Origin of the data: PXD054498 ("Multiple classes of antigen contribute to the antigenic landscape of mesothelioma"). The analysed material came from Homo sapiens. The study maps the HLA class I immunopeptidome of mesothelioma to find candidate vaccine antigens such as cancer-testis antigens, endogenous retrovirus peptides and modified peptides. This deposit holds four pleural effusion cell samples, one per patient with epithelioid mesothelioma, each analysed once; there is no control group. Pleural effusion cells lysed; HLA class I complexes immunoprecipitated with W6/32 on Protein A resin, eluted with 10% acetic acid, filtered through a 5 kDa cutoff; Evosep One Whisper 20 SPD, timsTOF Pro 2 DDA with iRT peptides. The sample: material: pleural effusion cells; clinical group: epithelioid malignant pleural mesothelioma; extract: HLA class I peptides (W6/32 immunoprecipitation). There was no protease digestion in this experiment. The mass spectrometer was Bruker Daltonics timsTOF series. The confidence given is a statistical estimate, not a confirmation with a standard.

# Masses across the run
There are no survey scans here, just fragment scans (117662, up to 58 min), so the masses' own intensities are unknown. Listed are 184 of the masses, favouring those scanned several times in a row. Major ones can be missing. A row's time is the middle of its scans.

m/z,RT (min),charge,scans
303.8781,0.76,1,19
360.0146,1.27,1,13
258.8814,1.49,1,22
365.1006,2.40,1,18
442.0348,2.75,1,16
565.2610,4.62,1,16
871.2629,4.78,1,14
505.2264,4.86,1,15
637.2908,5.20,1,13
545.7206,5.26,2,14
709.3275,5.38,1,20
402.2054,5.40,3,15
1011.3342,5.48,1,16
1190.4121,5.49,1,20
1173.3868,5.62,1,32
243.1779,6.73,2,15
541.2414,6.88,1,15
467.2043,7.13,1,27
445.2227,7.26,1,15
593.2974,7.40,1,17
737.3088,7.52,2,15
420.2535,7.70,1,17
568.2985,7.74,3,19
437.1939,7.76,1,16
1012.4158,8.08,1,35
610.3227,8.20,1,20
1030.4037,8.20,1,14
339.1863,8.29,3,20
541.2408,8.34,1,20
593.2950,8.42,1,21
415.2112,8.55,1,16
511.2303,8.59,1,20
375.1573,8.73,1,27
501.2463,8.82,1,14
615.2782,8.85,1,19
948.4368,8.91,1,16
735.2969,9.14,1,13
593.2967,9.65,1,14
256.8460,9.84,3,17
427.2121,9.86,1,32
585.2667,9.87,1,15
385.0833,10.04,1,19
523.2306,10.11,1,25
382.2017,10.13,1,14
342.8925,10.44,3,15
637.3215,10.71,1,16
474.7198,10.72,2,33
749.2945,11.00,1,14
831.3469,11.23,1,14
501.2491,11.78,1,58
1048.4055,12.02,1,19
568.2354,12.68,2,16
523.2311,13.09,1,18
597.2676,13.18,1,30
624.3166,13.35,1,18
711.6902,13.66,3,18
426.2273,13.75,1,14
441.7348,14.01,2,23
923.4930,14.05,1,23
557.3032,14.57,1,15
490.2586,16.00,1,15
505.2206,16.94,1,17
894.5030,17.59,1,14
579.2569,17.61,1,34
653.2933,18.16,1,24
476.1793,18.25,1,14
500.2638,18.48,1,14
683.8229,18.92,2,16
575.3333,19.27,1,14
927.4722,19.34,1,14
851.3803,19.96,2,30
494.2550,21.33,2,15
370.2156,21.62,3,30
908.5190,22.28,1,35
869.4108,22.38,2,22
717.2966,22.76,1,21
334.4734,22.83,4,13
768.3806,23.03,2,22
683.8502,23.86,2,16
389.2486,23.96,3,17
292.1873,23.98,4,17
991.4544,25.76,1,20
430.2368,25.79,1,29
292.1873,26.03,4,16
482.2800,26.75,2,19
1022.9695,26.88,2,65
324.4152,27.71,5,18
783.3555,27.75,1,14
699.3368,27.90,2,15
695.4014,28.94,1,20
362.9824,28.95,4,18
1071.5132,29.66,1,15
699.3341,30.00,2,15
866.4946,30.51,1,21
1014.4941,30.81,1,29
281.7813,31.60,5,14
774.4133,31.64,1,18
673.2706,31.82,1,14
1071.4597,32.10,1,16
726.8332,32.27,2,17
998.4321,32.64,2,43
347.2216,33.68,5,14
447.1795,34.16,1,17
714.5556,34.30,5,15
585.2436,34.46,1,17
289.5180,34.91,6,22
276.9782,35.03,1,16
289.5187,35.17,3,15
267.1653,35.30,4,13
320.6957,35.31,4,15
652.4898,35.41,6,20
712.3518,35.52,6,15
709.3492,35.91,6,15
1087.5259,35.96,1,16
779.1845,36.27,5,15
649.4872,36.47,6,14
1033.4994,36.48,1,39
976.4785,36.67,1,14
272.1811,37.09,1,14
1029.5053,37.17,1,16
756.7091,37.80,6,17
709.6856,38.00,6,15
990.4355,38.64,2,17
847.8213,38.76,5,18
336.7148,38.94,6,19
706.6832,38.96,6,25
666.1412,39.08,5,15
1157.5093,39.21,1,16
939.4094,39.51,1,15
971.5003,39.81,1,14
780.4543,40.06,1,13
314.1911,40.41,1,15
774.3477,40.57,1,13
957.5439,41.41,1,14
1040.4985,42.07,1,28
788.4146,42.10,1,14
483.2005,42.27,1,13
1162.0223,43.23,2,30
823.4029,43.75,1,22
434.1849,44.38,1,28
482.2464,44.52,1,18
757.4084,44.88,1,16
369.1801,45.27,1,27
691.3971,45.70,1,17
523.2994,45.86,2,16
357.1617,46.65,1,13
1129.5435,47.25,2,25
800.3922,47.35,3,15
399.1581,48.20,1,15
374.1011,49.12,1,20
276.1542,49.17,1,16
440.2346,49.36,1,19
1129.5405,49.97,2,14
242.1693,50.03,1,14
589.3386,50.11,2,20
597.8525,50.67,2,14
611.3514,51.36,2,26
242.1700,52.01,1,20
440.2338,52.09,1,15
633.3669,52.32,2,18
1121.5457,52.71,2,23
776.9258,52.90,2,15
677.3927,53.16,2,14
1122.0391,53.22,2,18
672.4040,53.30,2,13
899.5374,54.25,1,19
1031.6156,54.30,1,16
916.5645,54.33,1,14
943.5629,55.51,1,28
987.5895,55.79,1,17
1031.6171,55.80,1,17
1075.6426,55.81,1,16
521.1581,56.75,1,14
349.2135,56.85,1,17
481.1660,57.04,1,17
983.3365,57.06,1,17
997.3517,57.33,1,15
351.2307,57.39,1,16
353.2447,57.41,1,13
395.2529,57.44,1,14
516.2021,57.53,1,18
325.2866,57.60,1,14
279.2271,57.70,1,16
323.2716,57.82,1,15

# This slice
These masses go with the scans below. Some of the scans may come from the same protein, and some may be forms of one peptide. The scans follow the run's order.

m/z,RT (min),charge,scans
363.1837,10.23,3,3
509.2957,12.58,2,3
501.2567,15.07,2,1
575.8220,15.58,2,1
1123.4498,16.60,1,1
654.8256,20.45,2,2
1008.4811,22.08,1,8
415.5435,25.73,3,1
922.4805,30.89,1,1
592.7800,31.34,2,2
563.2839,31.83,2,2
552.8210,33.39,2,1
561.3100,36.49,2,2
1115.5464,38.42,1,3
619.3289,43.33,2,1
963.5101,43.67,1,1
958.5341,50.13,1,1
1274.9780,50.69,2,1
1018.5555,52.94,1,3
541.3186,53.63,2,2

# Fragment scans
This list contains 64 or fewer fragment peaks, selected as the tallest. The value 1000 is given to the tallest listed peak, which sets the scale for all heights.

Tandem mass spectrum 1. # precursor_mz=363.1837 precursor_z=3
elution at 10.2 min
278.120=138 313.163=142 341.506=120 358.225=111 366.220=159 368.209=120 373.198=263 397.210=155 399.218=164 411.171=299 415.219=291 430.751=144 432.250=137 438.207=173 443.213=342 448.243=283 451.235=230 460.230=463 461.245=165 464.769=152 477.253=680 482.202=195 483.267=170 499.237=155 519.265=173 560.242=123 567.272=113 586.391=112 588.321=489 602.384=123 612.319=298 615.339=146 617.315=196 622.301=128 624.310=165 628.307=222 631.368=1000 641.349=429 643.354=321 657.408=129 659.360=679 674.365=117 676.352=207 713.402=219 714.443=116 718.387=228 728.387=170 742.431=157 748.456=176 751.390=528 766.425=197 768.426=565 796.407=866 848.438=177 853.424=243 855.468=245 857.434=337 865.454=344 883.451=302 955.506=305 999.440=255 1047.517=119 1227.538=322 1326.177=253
First choice: RICSKAHSW, probability 99%
Fragment assignments:
  373.198 b3
  411.171 y3-H2O
  460.230 b4
  482.202 y4-H2O
  588.321 b5
  628.307 y5
  631.368 a6
  641.349 b6-H2O
  659.360 b6
  768.426 a7
  796.407 b7
  865.454 b8-H2O
  883.451 b8

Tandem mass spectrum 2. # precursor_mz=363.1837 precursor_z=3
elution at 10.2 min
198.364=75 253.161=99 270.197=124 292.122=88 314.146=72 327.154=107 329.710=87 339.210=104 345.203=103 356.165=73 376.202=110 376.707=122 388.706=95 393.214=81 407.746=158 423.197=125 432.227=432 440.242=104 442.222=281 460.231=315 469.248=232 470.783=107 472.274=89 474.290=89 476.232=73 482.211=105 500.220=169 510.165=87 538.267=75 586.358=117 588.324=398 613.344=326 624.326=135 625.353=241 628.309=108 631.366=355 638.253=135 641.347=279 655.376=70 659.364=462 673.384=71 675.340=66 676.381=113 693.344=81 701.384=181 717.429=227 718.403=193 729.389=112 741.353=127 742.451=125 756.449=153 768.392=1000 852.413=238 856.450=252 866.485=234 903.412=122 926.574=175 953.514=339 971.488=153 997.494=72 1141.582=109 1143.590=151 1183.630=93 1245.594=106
The same precursor as scan 1 and at about the same time. The peaks in common include that scan's b4, b5, b6 and y5.
First choice: RICSKAHSW, probability 99%
Fragment assignments:
  253.161 b2-NH3
  270.197 b2
  292.122 y2
  345.203 a3
  356.165 b3-NH3
  432.227 internal ICSK
  442.222 b8 2+
  460.231 b4
  482.211 y4-H2O
  500.220 y4
  588.324 b5
  628.309 y5
  631.366 a6
  641.347 b6-H2O
  659.364 b6

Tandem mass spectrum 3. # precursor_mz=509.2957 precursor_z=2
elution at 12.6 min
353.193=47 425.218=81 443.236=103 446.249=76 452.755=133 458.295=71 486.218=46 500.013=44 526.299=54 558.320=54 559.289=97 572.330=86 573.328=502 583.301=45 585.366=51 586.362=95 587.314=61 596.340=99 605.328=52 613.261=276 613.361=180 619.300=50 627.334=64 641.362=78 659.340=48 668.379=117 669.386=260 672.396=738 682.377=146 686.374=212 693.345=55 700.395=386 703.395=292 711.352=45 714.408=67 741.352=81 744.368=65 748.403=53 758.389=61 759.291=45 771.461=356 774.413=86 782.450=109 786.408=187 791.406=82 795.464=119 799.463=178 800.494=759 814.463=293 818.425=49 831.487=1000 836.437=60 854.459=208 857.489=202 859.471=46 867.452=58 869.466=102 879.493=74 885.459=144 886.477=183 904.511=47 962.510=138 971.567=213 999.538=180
First choice: SVKEKNISI, probability 98%
Fragment assignments:
  446.249 y4
  572.330 b5
  668.379 b6-H2O
  686.374 b6
  703.395 y6
  771.461 a7
  782.450 b7-NH3
  799.463 b7
  814.463 y7-NH3
  831.487 y7
  869.466 b8-NH3
  886.477 b8
Looks chimeric with: SEKVDRAVL (2+, m/z 508.79): y4 458.295, y5 573.328, y6 672.396, b7 786.408, y7 800.494, b8 885.459

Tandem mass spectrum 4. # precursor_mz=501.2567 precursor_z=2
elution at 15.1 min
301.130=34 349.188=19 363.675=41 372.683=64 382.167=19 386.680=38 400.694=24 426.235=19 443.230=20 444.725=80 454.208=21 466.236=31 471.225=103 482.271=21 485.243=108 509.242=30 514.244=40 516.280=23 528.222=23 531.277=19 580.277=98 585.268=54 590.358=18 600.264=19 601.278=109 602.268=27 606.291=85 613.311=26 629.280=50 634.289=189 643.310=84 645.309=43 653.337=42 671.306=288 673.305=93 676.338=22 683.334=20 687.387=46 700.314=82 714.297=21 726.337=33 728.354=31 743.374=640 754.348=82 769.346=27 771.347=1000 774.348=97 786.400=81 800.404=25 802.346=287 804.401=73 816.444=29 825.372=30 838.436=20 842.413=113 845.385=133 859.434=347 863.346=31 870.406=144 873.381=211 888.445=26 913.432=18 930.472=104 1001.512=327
First choice: AADGRYHVL, probability 99%
Fragment assignments:
  443.230 a5
  471.225 b5
  514.244 internal GRYH
  606.291 a6
  634.289 b6
  687.387 y5
  771.347 b7
  842.413 y7-NH3
  859.434 y7
  870.406 b8
  930.472 y8
  1001.512 precursor

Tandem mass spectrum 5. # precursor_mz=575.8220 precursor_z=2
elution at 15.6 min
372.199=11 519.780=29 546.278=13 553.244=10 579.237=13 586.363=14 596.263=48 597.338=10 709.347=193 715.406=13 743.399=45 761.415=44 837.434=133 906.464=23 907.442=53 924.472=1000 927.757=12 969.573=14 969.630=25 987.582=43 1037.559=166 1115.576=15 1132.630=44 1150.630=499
First choice: LISKIREEY, probability 60% or LLSKIREEY, probability 40%
Fragment assignments under the best match:
  579.237 y4-NH3
  596.263 y4
  709.347 y5
  837.434 y6
  906.464 y7-H2O
  907.442 y7-NH3
  924.472 y7
  969.573 b8
  1037.559 y8
  1150.630 precursor

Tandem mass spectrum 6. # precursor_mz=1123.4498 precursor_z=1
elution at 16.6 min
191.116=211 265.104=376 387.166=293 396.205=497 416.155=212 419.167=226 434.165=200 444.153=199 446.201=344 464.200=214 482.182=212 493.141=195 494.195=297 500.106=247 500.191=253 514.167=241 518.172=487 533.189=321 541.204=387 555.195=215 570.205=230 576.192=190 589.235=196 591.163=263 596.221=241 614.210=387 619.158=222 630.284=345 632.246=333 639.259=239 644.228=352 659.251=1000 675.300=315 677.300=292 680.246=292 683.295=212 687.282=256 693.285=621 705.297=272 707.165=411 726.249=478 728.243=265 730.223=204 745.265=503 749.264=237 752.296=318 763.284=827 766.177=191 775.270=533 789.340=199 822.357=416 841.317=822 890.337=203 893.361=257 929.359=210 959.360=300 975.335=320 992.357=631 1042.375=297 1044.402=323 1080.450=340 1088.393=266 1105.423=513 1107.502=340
First choice: TEAESNMNDL, probability 99%
Fragment assignments:
  500.191 b5-H2O
  589.235 y5-NH3
  632.246 b6
  693.285 y6
  745.265 b7-H2O
  763.284 b7
  893.361 y8
  975.335 b9-NH3
  992.357 b9
  1105.423 precursor-H2O

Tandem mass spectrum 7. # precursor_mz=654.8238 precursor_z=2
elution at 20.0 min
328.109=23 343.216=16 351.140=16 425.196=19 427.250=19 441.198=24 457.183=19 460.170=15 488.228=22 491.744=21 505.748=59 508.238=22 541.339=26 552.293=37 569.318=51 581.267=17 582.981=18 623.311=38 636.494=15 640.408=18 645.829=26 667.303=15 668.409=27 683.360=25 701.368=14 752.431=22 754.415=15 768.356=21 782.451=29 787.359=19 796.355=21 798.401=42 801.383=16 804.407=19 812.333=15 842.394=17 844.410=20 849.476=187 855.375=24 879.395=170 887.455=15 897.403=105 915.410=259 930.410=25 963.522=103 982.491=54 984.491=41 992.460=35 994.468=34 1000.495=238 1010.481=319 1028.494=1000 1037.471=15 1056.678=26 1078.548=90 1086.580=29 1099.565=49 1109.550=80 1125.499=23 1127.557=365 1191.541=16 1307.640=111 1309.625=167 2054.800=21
First choice: ETDNPRTTLVY, probability 99%
Fragment assignments:
  328.109 b3-H2O
  460.170 b4
  505.748 b9-H2O 2+
  668.409 internal PRTTLV
  752.431 y6
  796.355 b7-H2O
  849.476 y7
  897.403 b8-H2O
  915.410 b8
  963.522 y8
  1000.495 a9
  1010.481 b9-H2O
  1028.494 b9
  1078.548 y9
  1099.565 a10
  1109.550 b10-H2O
  1127.557 b10

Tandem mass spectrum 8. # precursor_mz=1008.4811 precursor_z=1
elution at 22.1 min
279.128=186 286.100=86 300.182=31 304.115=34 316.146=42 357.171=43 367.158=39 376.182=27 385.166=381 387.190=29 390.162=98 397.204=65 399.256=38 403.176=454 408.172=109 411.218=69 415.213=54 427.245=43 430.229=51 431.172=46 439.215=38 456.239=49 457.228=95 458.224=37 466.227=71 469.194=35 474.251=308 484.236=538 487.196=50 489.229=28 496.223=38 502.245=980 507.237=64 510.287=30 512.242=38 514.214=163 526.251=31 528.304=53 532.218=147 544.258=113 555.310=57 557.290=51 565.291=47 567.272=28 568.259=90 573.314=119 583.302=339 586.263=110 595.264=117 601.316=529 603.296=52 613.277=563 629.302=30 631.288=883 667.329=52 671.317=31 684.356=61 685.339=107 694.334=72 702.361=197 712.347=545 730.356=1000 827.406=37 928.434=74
First choice: VSDTVVEPY, probability 99%
Fragment assignments:
  279.128 y2
  286.100 internal SDT-H2O
  304.115 internal SDT
  316.146 internal DTV
  385.166 b4-H2O
  390.162 y3-H2O
  403.176 b4
  408.172 y3
  415.213 internal DTVV
  474.251 a5
  484.236 b5-H2O
  489.229 y4-H2O
  502.245 b5
  507.237 y4
  573.314 a6
  583.302 b6-H2O
  601.316 b6
  702.361 a7
  712.347 b7-H2O
  730.356 b7
  827.406 b8

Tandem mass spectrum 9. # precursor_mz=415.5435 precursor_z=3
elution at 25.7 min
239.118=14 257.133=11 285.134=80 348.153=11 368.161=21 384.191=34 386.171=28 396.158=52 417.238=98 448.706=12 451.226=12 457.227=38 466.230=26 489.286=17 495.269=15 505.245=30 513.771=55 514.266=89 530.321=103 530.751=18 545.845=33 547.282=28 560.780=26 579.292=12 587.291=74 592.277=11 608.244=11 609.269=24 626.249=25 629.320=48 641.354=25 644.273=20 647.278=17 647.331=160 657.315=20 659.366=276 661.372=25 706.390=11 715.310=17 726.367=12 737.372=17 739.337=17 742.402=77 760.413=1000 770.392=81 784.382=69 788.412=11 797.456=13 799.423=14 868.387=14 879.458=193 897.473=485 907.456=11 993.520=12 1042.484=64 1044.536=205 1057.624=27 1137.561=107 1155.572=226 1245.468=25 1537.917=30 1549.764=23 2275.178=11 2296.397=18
First choice: AEFHTELERL, probability 99%
Fragment assignments:
  257.133 internal FH-CO
  285.134 internal FH
  348.153 b3
  417.238 y3
  513.771 y8-H2O 2+
  514.266 y8-NH3 2+
  530.321 y4
  587.291 y9 2+
  641.354 y5-H2O
  659.366 y5
  715.310 b6
  742.402 y6-H2O
  760.413 y6
  879.458 y7-H2O
  897.473 y7
  1044.536 y8
  1155.572 y9-H2O

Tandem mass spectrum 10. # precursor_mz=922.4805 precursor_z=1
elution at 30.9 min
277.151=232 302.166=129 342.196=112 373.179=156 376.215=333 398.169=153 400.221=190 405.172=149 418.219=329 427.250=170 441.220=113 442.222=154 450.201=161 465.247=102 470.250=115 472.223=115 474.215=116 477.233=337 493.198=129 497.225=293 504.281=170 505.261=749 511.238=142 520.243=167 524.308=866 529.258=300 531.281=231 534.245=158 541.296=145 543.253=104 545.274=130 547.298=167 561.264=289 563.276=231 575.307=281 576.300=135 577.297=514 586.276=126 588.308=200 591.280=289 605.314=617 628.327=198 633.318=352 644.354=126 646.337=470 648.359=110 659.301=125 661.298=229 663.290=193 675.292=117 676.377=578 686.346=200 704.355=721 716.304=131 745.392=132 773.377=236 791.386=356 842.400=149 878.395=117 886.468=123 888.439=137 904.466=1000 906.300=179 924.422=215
First choice: YIVEAGASL, probability 99%
Fragment assignments:
  277.151 b2
  342.196 internal IVE
  376.215 b3
  400.221 y5-H2O
  418.219 y5
  505.261 b4
  529.258 y6-H2O
  576.300 b5
  628.327 y7-H2O
  633.318 b6
  646.337 y7
  686.346 b7-H2O
  704.355 b7
  773.377 b8-H2O
  791.386 b8
  904.466 precursor-H2O

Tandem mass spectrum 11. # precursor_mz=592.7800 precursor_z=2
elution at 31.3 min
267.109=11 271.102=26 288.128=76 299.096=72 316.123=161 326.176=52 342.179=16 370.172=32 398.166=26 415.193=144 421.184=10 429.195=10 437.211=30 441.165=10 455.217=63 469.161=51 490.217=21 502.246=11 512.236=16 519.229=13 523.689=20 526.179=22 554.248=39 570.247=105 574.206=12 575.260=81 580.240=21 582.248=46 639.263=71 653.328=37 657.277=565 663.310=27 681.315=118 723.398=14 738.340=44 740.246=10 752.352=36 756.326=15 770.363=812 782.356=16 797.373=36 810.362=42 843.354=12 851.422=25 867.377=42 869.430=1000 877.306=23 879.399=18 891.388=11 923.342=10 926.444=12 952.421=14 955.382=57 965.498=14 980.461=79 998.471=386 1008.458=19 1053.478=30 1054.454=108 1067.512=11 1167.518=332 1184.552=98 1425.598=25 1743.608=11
First choice: WEVISDEHGI, probability 99%
Fragment assignments:
  267.109 internal EH
  288.128 a2
  316.123 b2
  326.176 y3
  415.193 b3
  437.211 y4-H2O
  455.217 y4
  469.161 internal SDEH
  570.247 y5
  639.263 y6-H2O
  657.277 y6
  752.352 y7-H2O
  770.363 y7
  851.422 y8-H2O
  869.430 y8
  980.461 y9-H2O
  998.471 y9
  1184.552 precursor

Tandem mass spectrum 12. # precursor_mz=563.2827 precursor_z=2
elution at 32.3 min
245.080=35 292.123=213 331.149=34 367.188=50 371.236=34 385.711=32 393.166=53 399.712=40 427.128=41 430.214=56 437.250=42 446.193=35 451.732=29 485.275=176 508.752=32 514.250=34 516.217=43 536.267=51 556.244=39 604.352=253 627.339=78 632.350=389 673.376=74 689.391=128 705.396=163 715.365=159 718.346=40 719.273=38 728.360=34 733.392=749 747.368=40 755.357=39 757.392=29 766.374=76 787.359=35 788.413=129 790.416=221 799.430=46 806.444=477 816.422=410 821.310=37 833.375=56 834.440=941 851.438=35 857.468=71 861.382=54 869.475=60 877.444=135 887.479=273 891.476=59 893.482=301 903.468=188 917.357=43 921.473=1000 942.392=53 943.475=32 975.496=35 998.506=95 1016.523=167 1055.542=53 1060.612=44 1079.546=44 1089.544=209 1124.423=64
First choice: RITNFTTSW, probability 99%
Fragment assignments:
  292.123 y2
  367.188 b6 2+
  371.236 b3
  393.166 y3
  485.275 b4
  604.352 a5
  632.350 b5
  705.396 a6
  715.365 b6-H2O
  733.392 b6
  755.357 y6
  806.444 a7
  816.422 b7-H2O
  834.440 b7
  893.482 a8
  903.468 b8-H2O
  921.473 b8

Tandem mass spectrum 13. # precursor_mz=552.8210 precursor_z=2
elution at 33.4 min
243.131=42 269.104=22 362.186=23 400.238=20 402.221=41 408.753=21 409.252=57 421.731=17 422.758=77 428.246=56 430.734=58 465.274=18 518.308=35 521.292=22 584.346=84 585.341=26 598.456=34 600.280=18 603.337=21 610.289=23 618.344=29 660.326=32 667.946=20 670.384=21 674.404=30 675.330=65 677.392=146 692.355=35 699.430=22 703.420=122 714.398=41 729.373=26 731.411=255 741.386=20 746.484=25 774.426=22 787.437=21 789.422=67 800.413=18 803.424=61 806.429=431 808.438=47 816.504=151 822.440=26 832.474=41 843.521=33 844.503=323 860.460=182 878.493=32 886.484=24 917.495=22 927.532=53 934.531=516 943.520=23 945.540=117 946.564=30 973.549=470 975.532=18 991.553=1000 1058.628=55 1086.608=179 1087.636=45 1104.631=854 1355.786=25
First choice: LGKERFLEL, probability 99%
Fragment assignments:
  243.131 y2-H2O
  422.758 b7 2+
  428.246 b4
  521.292 y4
  584.346 b5
  585.341 b5 iso1
  677.392 y5
  703.420 a6
  714.398 b6-NH3
  731.411 b6
  789.422 y6-NH3
  806.429 y6
  816.504 a7
  844.503 b7
  917.495 y7-NH3
  934.531 y7
  945.540 a8
  973.549 b8
  991.553 y8
  1104.631 precursor

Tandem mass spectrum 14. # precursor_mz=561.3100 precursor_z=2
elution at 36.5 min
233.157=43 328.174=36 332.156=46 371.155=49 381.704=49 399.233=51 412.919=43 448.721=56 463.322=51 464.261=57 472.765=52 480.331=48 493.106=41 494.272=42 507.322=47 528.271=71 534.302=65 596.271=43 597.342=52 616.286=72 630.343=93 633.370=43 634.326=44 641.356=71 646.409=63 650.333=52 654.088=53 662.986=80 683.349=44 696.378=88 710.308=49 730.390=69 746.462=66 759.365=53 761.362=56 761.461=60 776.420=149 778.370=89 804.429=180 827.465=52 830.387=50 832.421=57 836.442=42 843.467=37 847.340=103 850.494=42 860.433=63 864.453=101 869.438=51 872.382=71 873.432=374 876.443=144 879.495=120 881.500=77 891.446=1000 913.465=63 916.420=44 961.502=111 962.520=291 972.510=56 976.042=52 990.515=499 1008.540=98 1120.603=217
First choice: LEERLYSVL, probability 99%
Fragment assignments:
  399.233 internal ERL
  528.271 b4
  641.356 b5
  776.420 a6
  804.429 b6
  873.432 b7-H2O
  879.495 y7
  891.446 b7
  962.520 a8
  972.510 b8-H2O
  990.515 b8
  1008.540 y8

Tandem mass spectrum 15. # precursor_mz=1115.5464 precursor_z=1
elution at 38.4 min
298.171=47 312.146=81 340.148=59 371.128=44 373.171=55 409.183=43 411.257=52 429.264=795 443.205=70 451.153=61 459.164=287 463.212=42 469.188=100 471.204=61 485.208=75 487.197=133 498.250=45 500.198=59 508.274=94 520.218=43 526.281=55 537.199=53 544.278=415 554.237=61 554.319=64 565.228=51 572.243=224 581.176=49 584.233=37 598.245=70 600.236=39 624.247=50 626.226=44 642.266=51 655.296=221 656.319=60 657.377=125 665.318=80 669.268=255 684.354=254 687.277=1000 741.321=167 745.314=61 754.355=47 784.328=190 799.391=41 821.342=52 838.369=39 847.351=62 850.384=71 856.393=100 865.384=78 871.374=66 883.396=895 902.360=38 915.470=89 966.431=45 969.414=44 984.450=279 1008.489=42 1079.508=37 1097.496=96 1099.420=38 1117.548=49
First choice: AEEELDPVTL, probability 99%
Fragment assignments:
  298.171 internal PVT
  411.257 y4-H2O
  429.264 y4
  459.164 b4
  487.197 internal EELD
  526.281 y5-H2O
  544.278 y5
  554.237 b5-H2O
  572.243 b5
  657.377 y6
  669.268 b6-H2O
  687.277 b6
  784.328 b7
  865.384 b8-H2O
  883.396 b8
  915.470 y8
  966.431 b9-H2O
  984.450 b9
  1097.496 precursor-H2O

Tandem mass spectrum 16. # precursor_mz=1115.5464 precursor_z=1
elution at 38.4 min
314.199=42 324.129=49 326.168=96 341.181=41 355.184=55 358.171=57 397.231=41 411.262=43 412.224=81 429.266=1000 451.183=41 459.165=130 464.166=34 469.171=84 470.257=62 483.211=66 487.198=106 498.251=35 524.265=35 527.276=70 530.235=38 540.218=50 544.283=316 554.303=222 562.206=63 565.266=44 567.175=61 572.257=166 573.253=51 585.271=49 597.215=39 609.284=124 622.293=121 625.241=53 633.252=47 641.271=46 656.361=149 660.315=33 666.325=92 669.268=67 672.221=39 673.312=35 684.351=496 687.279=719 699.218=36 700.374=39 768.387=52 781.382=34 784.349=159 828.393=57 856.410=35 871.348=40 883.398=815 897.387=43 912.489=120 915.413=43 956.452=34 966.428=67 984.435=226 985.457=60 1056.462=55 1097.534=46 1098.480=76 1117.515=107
Same precursor as scan 15 and at about the same time. Recurring here: scan 15's b4, b5, b6, b8, b9, y4 and y5.
First choice: AEEELDPVTL, probability 99%
Fragment assignments:
  314.199 y3-H2O
  326.168 internal LDP
  411.262 y4-H2O
  429.266 y4
  459.165 b4
  487.198 internal EELD
  544.283 y5
  572.257 b5
  573.253 b5 iso1
  669.268 b6-H2O
  687.279 b6
  768.387 y7-H2O
  784.349 b7
  883.398 b8
  956.452 a9
  966.428 b9-H2O
  984.435 b9
  1097.534 precursor-H2O
  1098.480 precursor-NH3

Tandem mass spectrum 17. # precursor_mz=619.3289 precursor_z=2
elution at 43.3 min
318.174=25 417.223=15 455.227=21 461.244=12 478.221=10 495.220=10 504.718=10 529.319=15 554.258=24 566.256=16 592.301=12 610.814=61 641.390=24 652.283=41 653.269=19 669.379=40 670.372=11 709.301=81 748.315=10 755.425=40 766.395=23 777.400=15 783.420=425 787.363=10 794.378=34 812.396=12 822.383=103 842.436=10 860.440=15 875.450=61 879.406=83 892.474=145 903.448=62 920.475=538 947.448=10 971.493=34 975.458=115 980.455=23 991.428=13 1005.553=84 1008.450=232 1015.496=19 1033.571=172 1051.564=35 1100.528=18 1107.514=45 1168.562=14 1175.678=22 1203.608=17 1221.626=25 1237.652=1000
First choice: RVWNLNHLW, probability 99%
Fragment assignments:
  318.174 y2
  455.227 y3
  610.814 precursor-NH3 2+
  641.390 a5
  669.379 b5
  670.372 b5 iso1
  755.425 a6
  766.395 b6-NH3
  783.420 b6
  892.474 a7
  903.448 b7-NH3
  920.475 b7
  1005.553 a8
  1033.571 b8
  1237.652 precursor

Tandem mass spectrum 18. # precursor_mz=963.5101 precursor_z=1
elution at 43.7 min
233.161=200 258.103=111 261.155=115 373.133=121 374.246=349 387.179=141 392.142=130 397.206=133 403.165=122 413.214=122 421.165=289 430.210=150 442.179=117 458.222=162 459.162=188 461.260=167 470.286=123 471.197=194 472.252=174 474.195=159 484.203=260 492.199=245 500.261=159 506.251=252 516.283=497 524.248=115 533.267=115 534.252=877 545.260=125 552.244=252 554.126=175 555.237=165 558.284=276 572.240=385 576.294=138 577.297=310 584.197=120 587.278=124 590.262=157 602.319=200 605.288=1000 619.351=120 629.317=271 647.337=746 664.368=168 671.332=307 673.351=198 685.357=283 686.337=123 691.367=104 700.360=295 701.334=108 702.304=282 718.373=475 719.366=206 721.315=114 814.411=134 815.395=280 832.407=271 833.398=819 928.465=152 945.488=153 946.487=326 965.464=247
First choice: FIISDAANL, probability 99%
Fragment assignments:
  233.161 a2
  258.103 internal DAA
  261.155 b2
  374.246 b3
  387.179 internal ISDA
  461.260 b4
  558.284 b5-H2O
  572.240 y6-H2O
  576.294 b5
  590.262 y6
  629.317 b6-H2O
  647.337 b6
  685.357 y7-H2O
  686.337 y7-NH3
  700.360 b7-H2O
  718.373 b7
  719.366 b7 iso1
  814.411 b8-H2O
  815.395 b8-NH3
  832.407 b8
  945.488 precursor-H2O
  946.487 precursor-NH3

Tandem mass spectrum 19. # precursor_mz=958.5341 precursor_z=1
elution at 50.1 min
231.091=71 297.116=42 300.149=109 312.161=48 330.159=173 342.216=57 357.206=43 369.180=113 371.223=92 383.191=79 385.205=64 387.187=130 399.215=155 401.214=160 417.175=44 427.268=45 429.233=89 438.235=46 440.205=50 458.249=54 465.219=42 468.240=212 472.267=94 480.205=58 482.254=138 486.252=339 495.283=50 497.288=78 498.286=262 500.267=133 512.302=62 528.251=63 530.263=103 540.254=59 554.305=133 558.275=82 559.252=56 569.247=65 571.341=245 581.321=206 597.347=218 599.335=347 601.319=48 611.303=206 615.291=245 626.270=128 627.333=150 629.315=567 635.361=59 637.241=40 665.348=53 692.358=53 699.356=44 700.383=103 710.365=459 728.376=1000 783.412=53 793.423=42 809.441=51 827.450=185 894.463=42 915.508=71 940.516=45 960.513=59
First choice: TEVVGLEVL, probability 98%
Fragment assignments:
  231.091 b2
  300.149 internal GLE
  330.159 b3
  385.205 internal EVVG
  399.215 internal VGLE
  429.233 b4
  468.240 b5-H2O
  486.252 b5
  512.302 y5-H2O
  571.341 a6
  581.321 b6-H2O
  599.335 b6
  700.383 a7
  710.365 b7-H2O
  728.376 b7
  809.441 b8-H2O
  827.450 b8
  940.516 precursor-H2O

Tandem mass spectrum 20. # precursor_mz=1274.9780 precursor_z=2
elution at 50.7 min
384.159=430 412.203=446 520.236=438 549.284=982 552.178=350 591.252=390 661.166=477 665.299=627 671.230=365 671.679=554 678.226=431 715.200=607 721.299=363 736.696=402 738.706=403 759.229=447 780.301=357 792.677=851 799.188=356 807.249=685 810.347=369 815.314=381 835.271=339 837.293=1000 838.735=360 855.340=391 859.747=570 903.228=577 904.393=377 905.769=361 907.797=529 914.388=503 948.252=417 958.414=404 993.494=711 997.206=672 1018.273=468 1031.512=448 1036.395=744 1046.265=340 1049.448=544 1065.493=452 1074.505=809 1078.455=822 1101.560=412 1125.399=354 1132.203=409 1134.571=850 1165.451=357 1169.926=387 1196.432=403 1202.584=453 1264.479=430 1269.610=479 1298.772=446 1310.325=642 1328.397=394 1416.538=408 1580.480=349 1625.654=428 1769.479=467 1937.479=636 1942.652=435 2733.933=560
First choice: no peptide assigned

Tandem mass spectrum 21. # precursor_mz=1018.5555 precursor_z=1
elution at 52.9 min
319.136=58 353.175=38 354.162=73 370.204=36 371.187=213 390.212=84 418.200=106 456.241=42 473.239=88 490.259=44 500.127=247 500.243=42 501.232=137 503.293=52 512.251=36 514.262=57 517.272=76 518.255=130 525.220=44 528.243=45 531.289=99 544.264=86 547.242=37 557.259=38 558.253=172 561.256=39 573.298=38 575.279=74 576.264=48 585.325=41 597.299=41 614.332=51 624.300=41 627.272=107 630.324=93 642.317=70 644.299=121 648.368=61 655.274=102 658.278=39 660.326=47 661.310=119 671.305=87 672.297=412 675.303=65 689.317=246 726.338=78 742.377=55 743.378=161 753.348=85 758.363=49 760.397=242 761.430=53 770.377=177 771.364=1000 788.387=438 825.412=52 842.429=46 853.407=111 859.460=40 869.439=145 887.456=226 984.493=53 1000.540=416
First choice: QELFGNVVL, probability 99%
Fragment assignments:
  319.136 internal FGN
  370.204 internal GNVV
  371.187 b3
  418.200 internal FGNV
  490.259 a4
  500.243 b4-H2O
  501.232 b4-NH3
  518.255 b4
  557.259 b5-H2O
  558.253 b5-NH3
  575.279 b5
  648.368 y6
  671.305 b6-H2O
  672.297 b6-NH3
  689.317 b6
  760.397 a7
  770.377 b7-H2O
  771.364 b7-NH3
  788.387 b7
  859.460 a8
  869.439 b8-H2O
  887.456 b8
  1000.540 precursor-H2O

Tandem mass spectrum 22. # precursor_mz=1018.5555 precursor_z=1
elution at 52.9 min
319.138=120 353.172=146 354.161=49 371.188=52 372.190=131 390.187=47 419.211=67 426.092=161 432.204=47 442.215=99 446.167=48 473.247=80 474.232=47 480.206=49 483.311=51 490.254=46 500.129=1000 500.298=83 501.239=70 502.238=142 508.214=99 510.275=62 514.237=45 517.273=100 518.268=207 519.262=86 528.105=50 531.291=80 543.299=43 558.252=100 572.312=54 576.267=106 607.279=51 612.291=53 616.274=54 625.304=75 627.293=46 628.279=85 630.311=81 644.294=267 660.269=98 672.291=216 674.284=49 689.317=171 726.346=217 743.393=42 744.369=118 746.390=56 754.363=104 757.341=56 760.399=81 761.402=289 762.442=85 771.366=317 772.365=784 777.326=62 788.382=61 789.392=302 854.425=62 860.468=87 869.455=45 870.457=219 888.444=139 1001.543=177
Same precursor as scan 21 and at about the same time. The peaks in common include scan 21's b3, b4, b6 and b7.
First choice: QELFGNVVL, probability 99%
Fragment assignments:
  319.138 internal FGN
  371.188 b3
  501.239 b4-NH3
  518.268 b4
  558.252 b5-NH3
  672.291 b6-NH3
  689.317 b6
  760.399 a7
  771.366 b7-NH3
  788.382 b7
  869.455 b8-H2O
  870.457 b8-NH3
  1001.543 precursor-NH3

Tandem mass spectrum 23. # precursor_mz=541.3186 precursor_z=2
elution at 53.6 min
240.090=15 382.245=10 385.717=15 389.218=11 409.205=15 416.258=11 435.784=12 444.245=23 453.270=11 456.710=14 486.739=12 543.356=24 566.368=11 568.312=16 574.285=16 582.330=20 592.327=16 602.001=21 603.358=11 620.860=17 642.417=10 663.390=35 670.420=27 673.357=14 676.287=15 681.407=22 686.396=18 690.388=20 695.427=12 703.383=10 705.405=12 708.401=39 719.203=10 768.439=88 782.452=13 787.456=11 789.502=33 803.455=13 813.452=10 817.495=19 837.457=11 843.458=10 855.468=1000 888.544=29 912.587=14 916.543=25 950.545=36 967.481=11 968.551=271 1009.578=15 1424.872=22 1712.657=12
First choice: ILSSLRFVF, probability 99%
Fragment assignments:
  568.312 y4
  642.417 a6
  670.420 b6
  681.407 y5
  768.439 y6
  789.502 a7
  817.495 b7
  837.457 y7-H2O
  855.468 y7
  916.543 b8
  950.545 y8-H2O
  968.551 y8

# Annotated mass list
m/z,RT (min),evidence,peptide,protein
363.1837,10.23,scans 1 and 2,RICSKAHSW,EHBP1L1
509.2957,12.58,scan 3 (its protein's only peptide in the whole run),SVKEKNISI,SOCS5 (rests on one peptide)
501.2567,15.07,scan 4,AADGRYHVL,SEMA3C
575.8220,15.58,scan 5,LISKIREEY (I or L uncertain),TUBB (or a close relative)
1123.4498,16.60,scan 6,TEAESNMNDL,TUBB (or a close relative)
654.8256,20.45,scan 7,ETDNPRTTLVY,SEMA3C
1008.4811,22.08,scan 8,VSDTVVEPY,TUBB (or a close relative)
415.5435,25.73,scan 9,AEFHTELERL,PSMD8
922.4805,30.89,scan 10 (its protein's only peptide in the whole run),YIVEAGASL,DGKZ (rests on one peptide)
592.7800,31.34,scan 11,WEVISDEHGI,TUBB (or a close relative)
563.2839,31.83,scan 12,RITNFTTSW,EHBP1L1
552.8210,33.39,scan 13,LGKERFLEL,ETS2
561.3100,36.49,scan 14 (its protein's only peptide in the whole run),LEERLYSVL,ZFTRAF1 (rests on one peptide)
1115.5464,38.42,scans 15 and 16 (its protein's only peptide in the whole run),AEEELDPVTL,IFT70B (or a close relative) (rests on one peptide)
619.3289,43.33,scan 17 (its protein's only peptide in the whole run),RVWNLNHLW,CCDC88B (rests on one peptide)
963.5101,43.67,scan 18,FIISDAANL,NISCH
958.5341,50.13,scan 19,TEVVGLEVL,EHBP1L1
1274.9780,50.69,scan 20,unassigned,-
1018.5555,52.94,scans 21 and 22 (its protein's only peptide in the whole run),QELFGNVVL,RALBP1 (rests on one peptide)
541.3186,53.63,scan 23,ILSSLRFVF,NISCH

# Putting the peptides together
- Scans 1, 2, 12 and 19: 3 peptides of EH domain-binding protein 1-like protein 1 (EHBP1L1, Q8N3D4). These scans cover residues 50-58, 574-582 and 1058-1066 of its 1523 residues.
- Scans 4 and 7: 2 peptides of Semaphorin-3C (SEMA3C, Q99985). These scans cover residues 312-322 and 439-447 of its 751 residues.
- Scans 5, 6, 8 and 11: 4 peptides of Tubulin beta chain (TUBB, P07437). These scans cover residues 21-30, 151-159, 175-183 and 409-418 of its 444 residues. Each could also come from a close relative.
- Scans 18 and 23: 2 peptides of Nischarin (NISCH, Q9Y2I1). These scans cover residues 753-761 and 792-800 of its 1504 residues.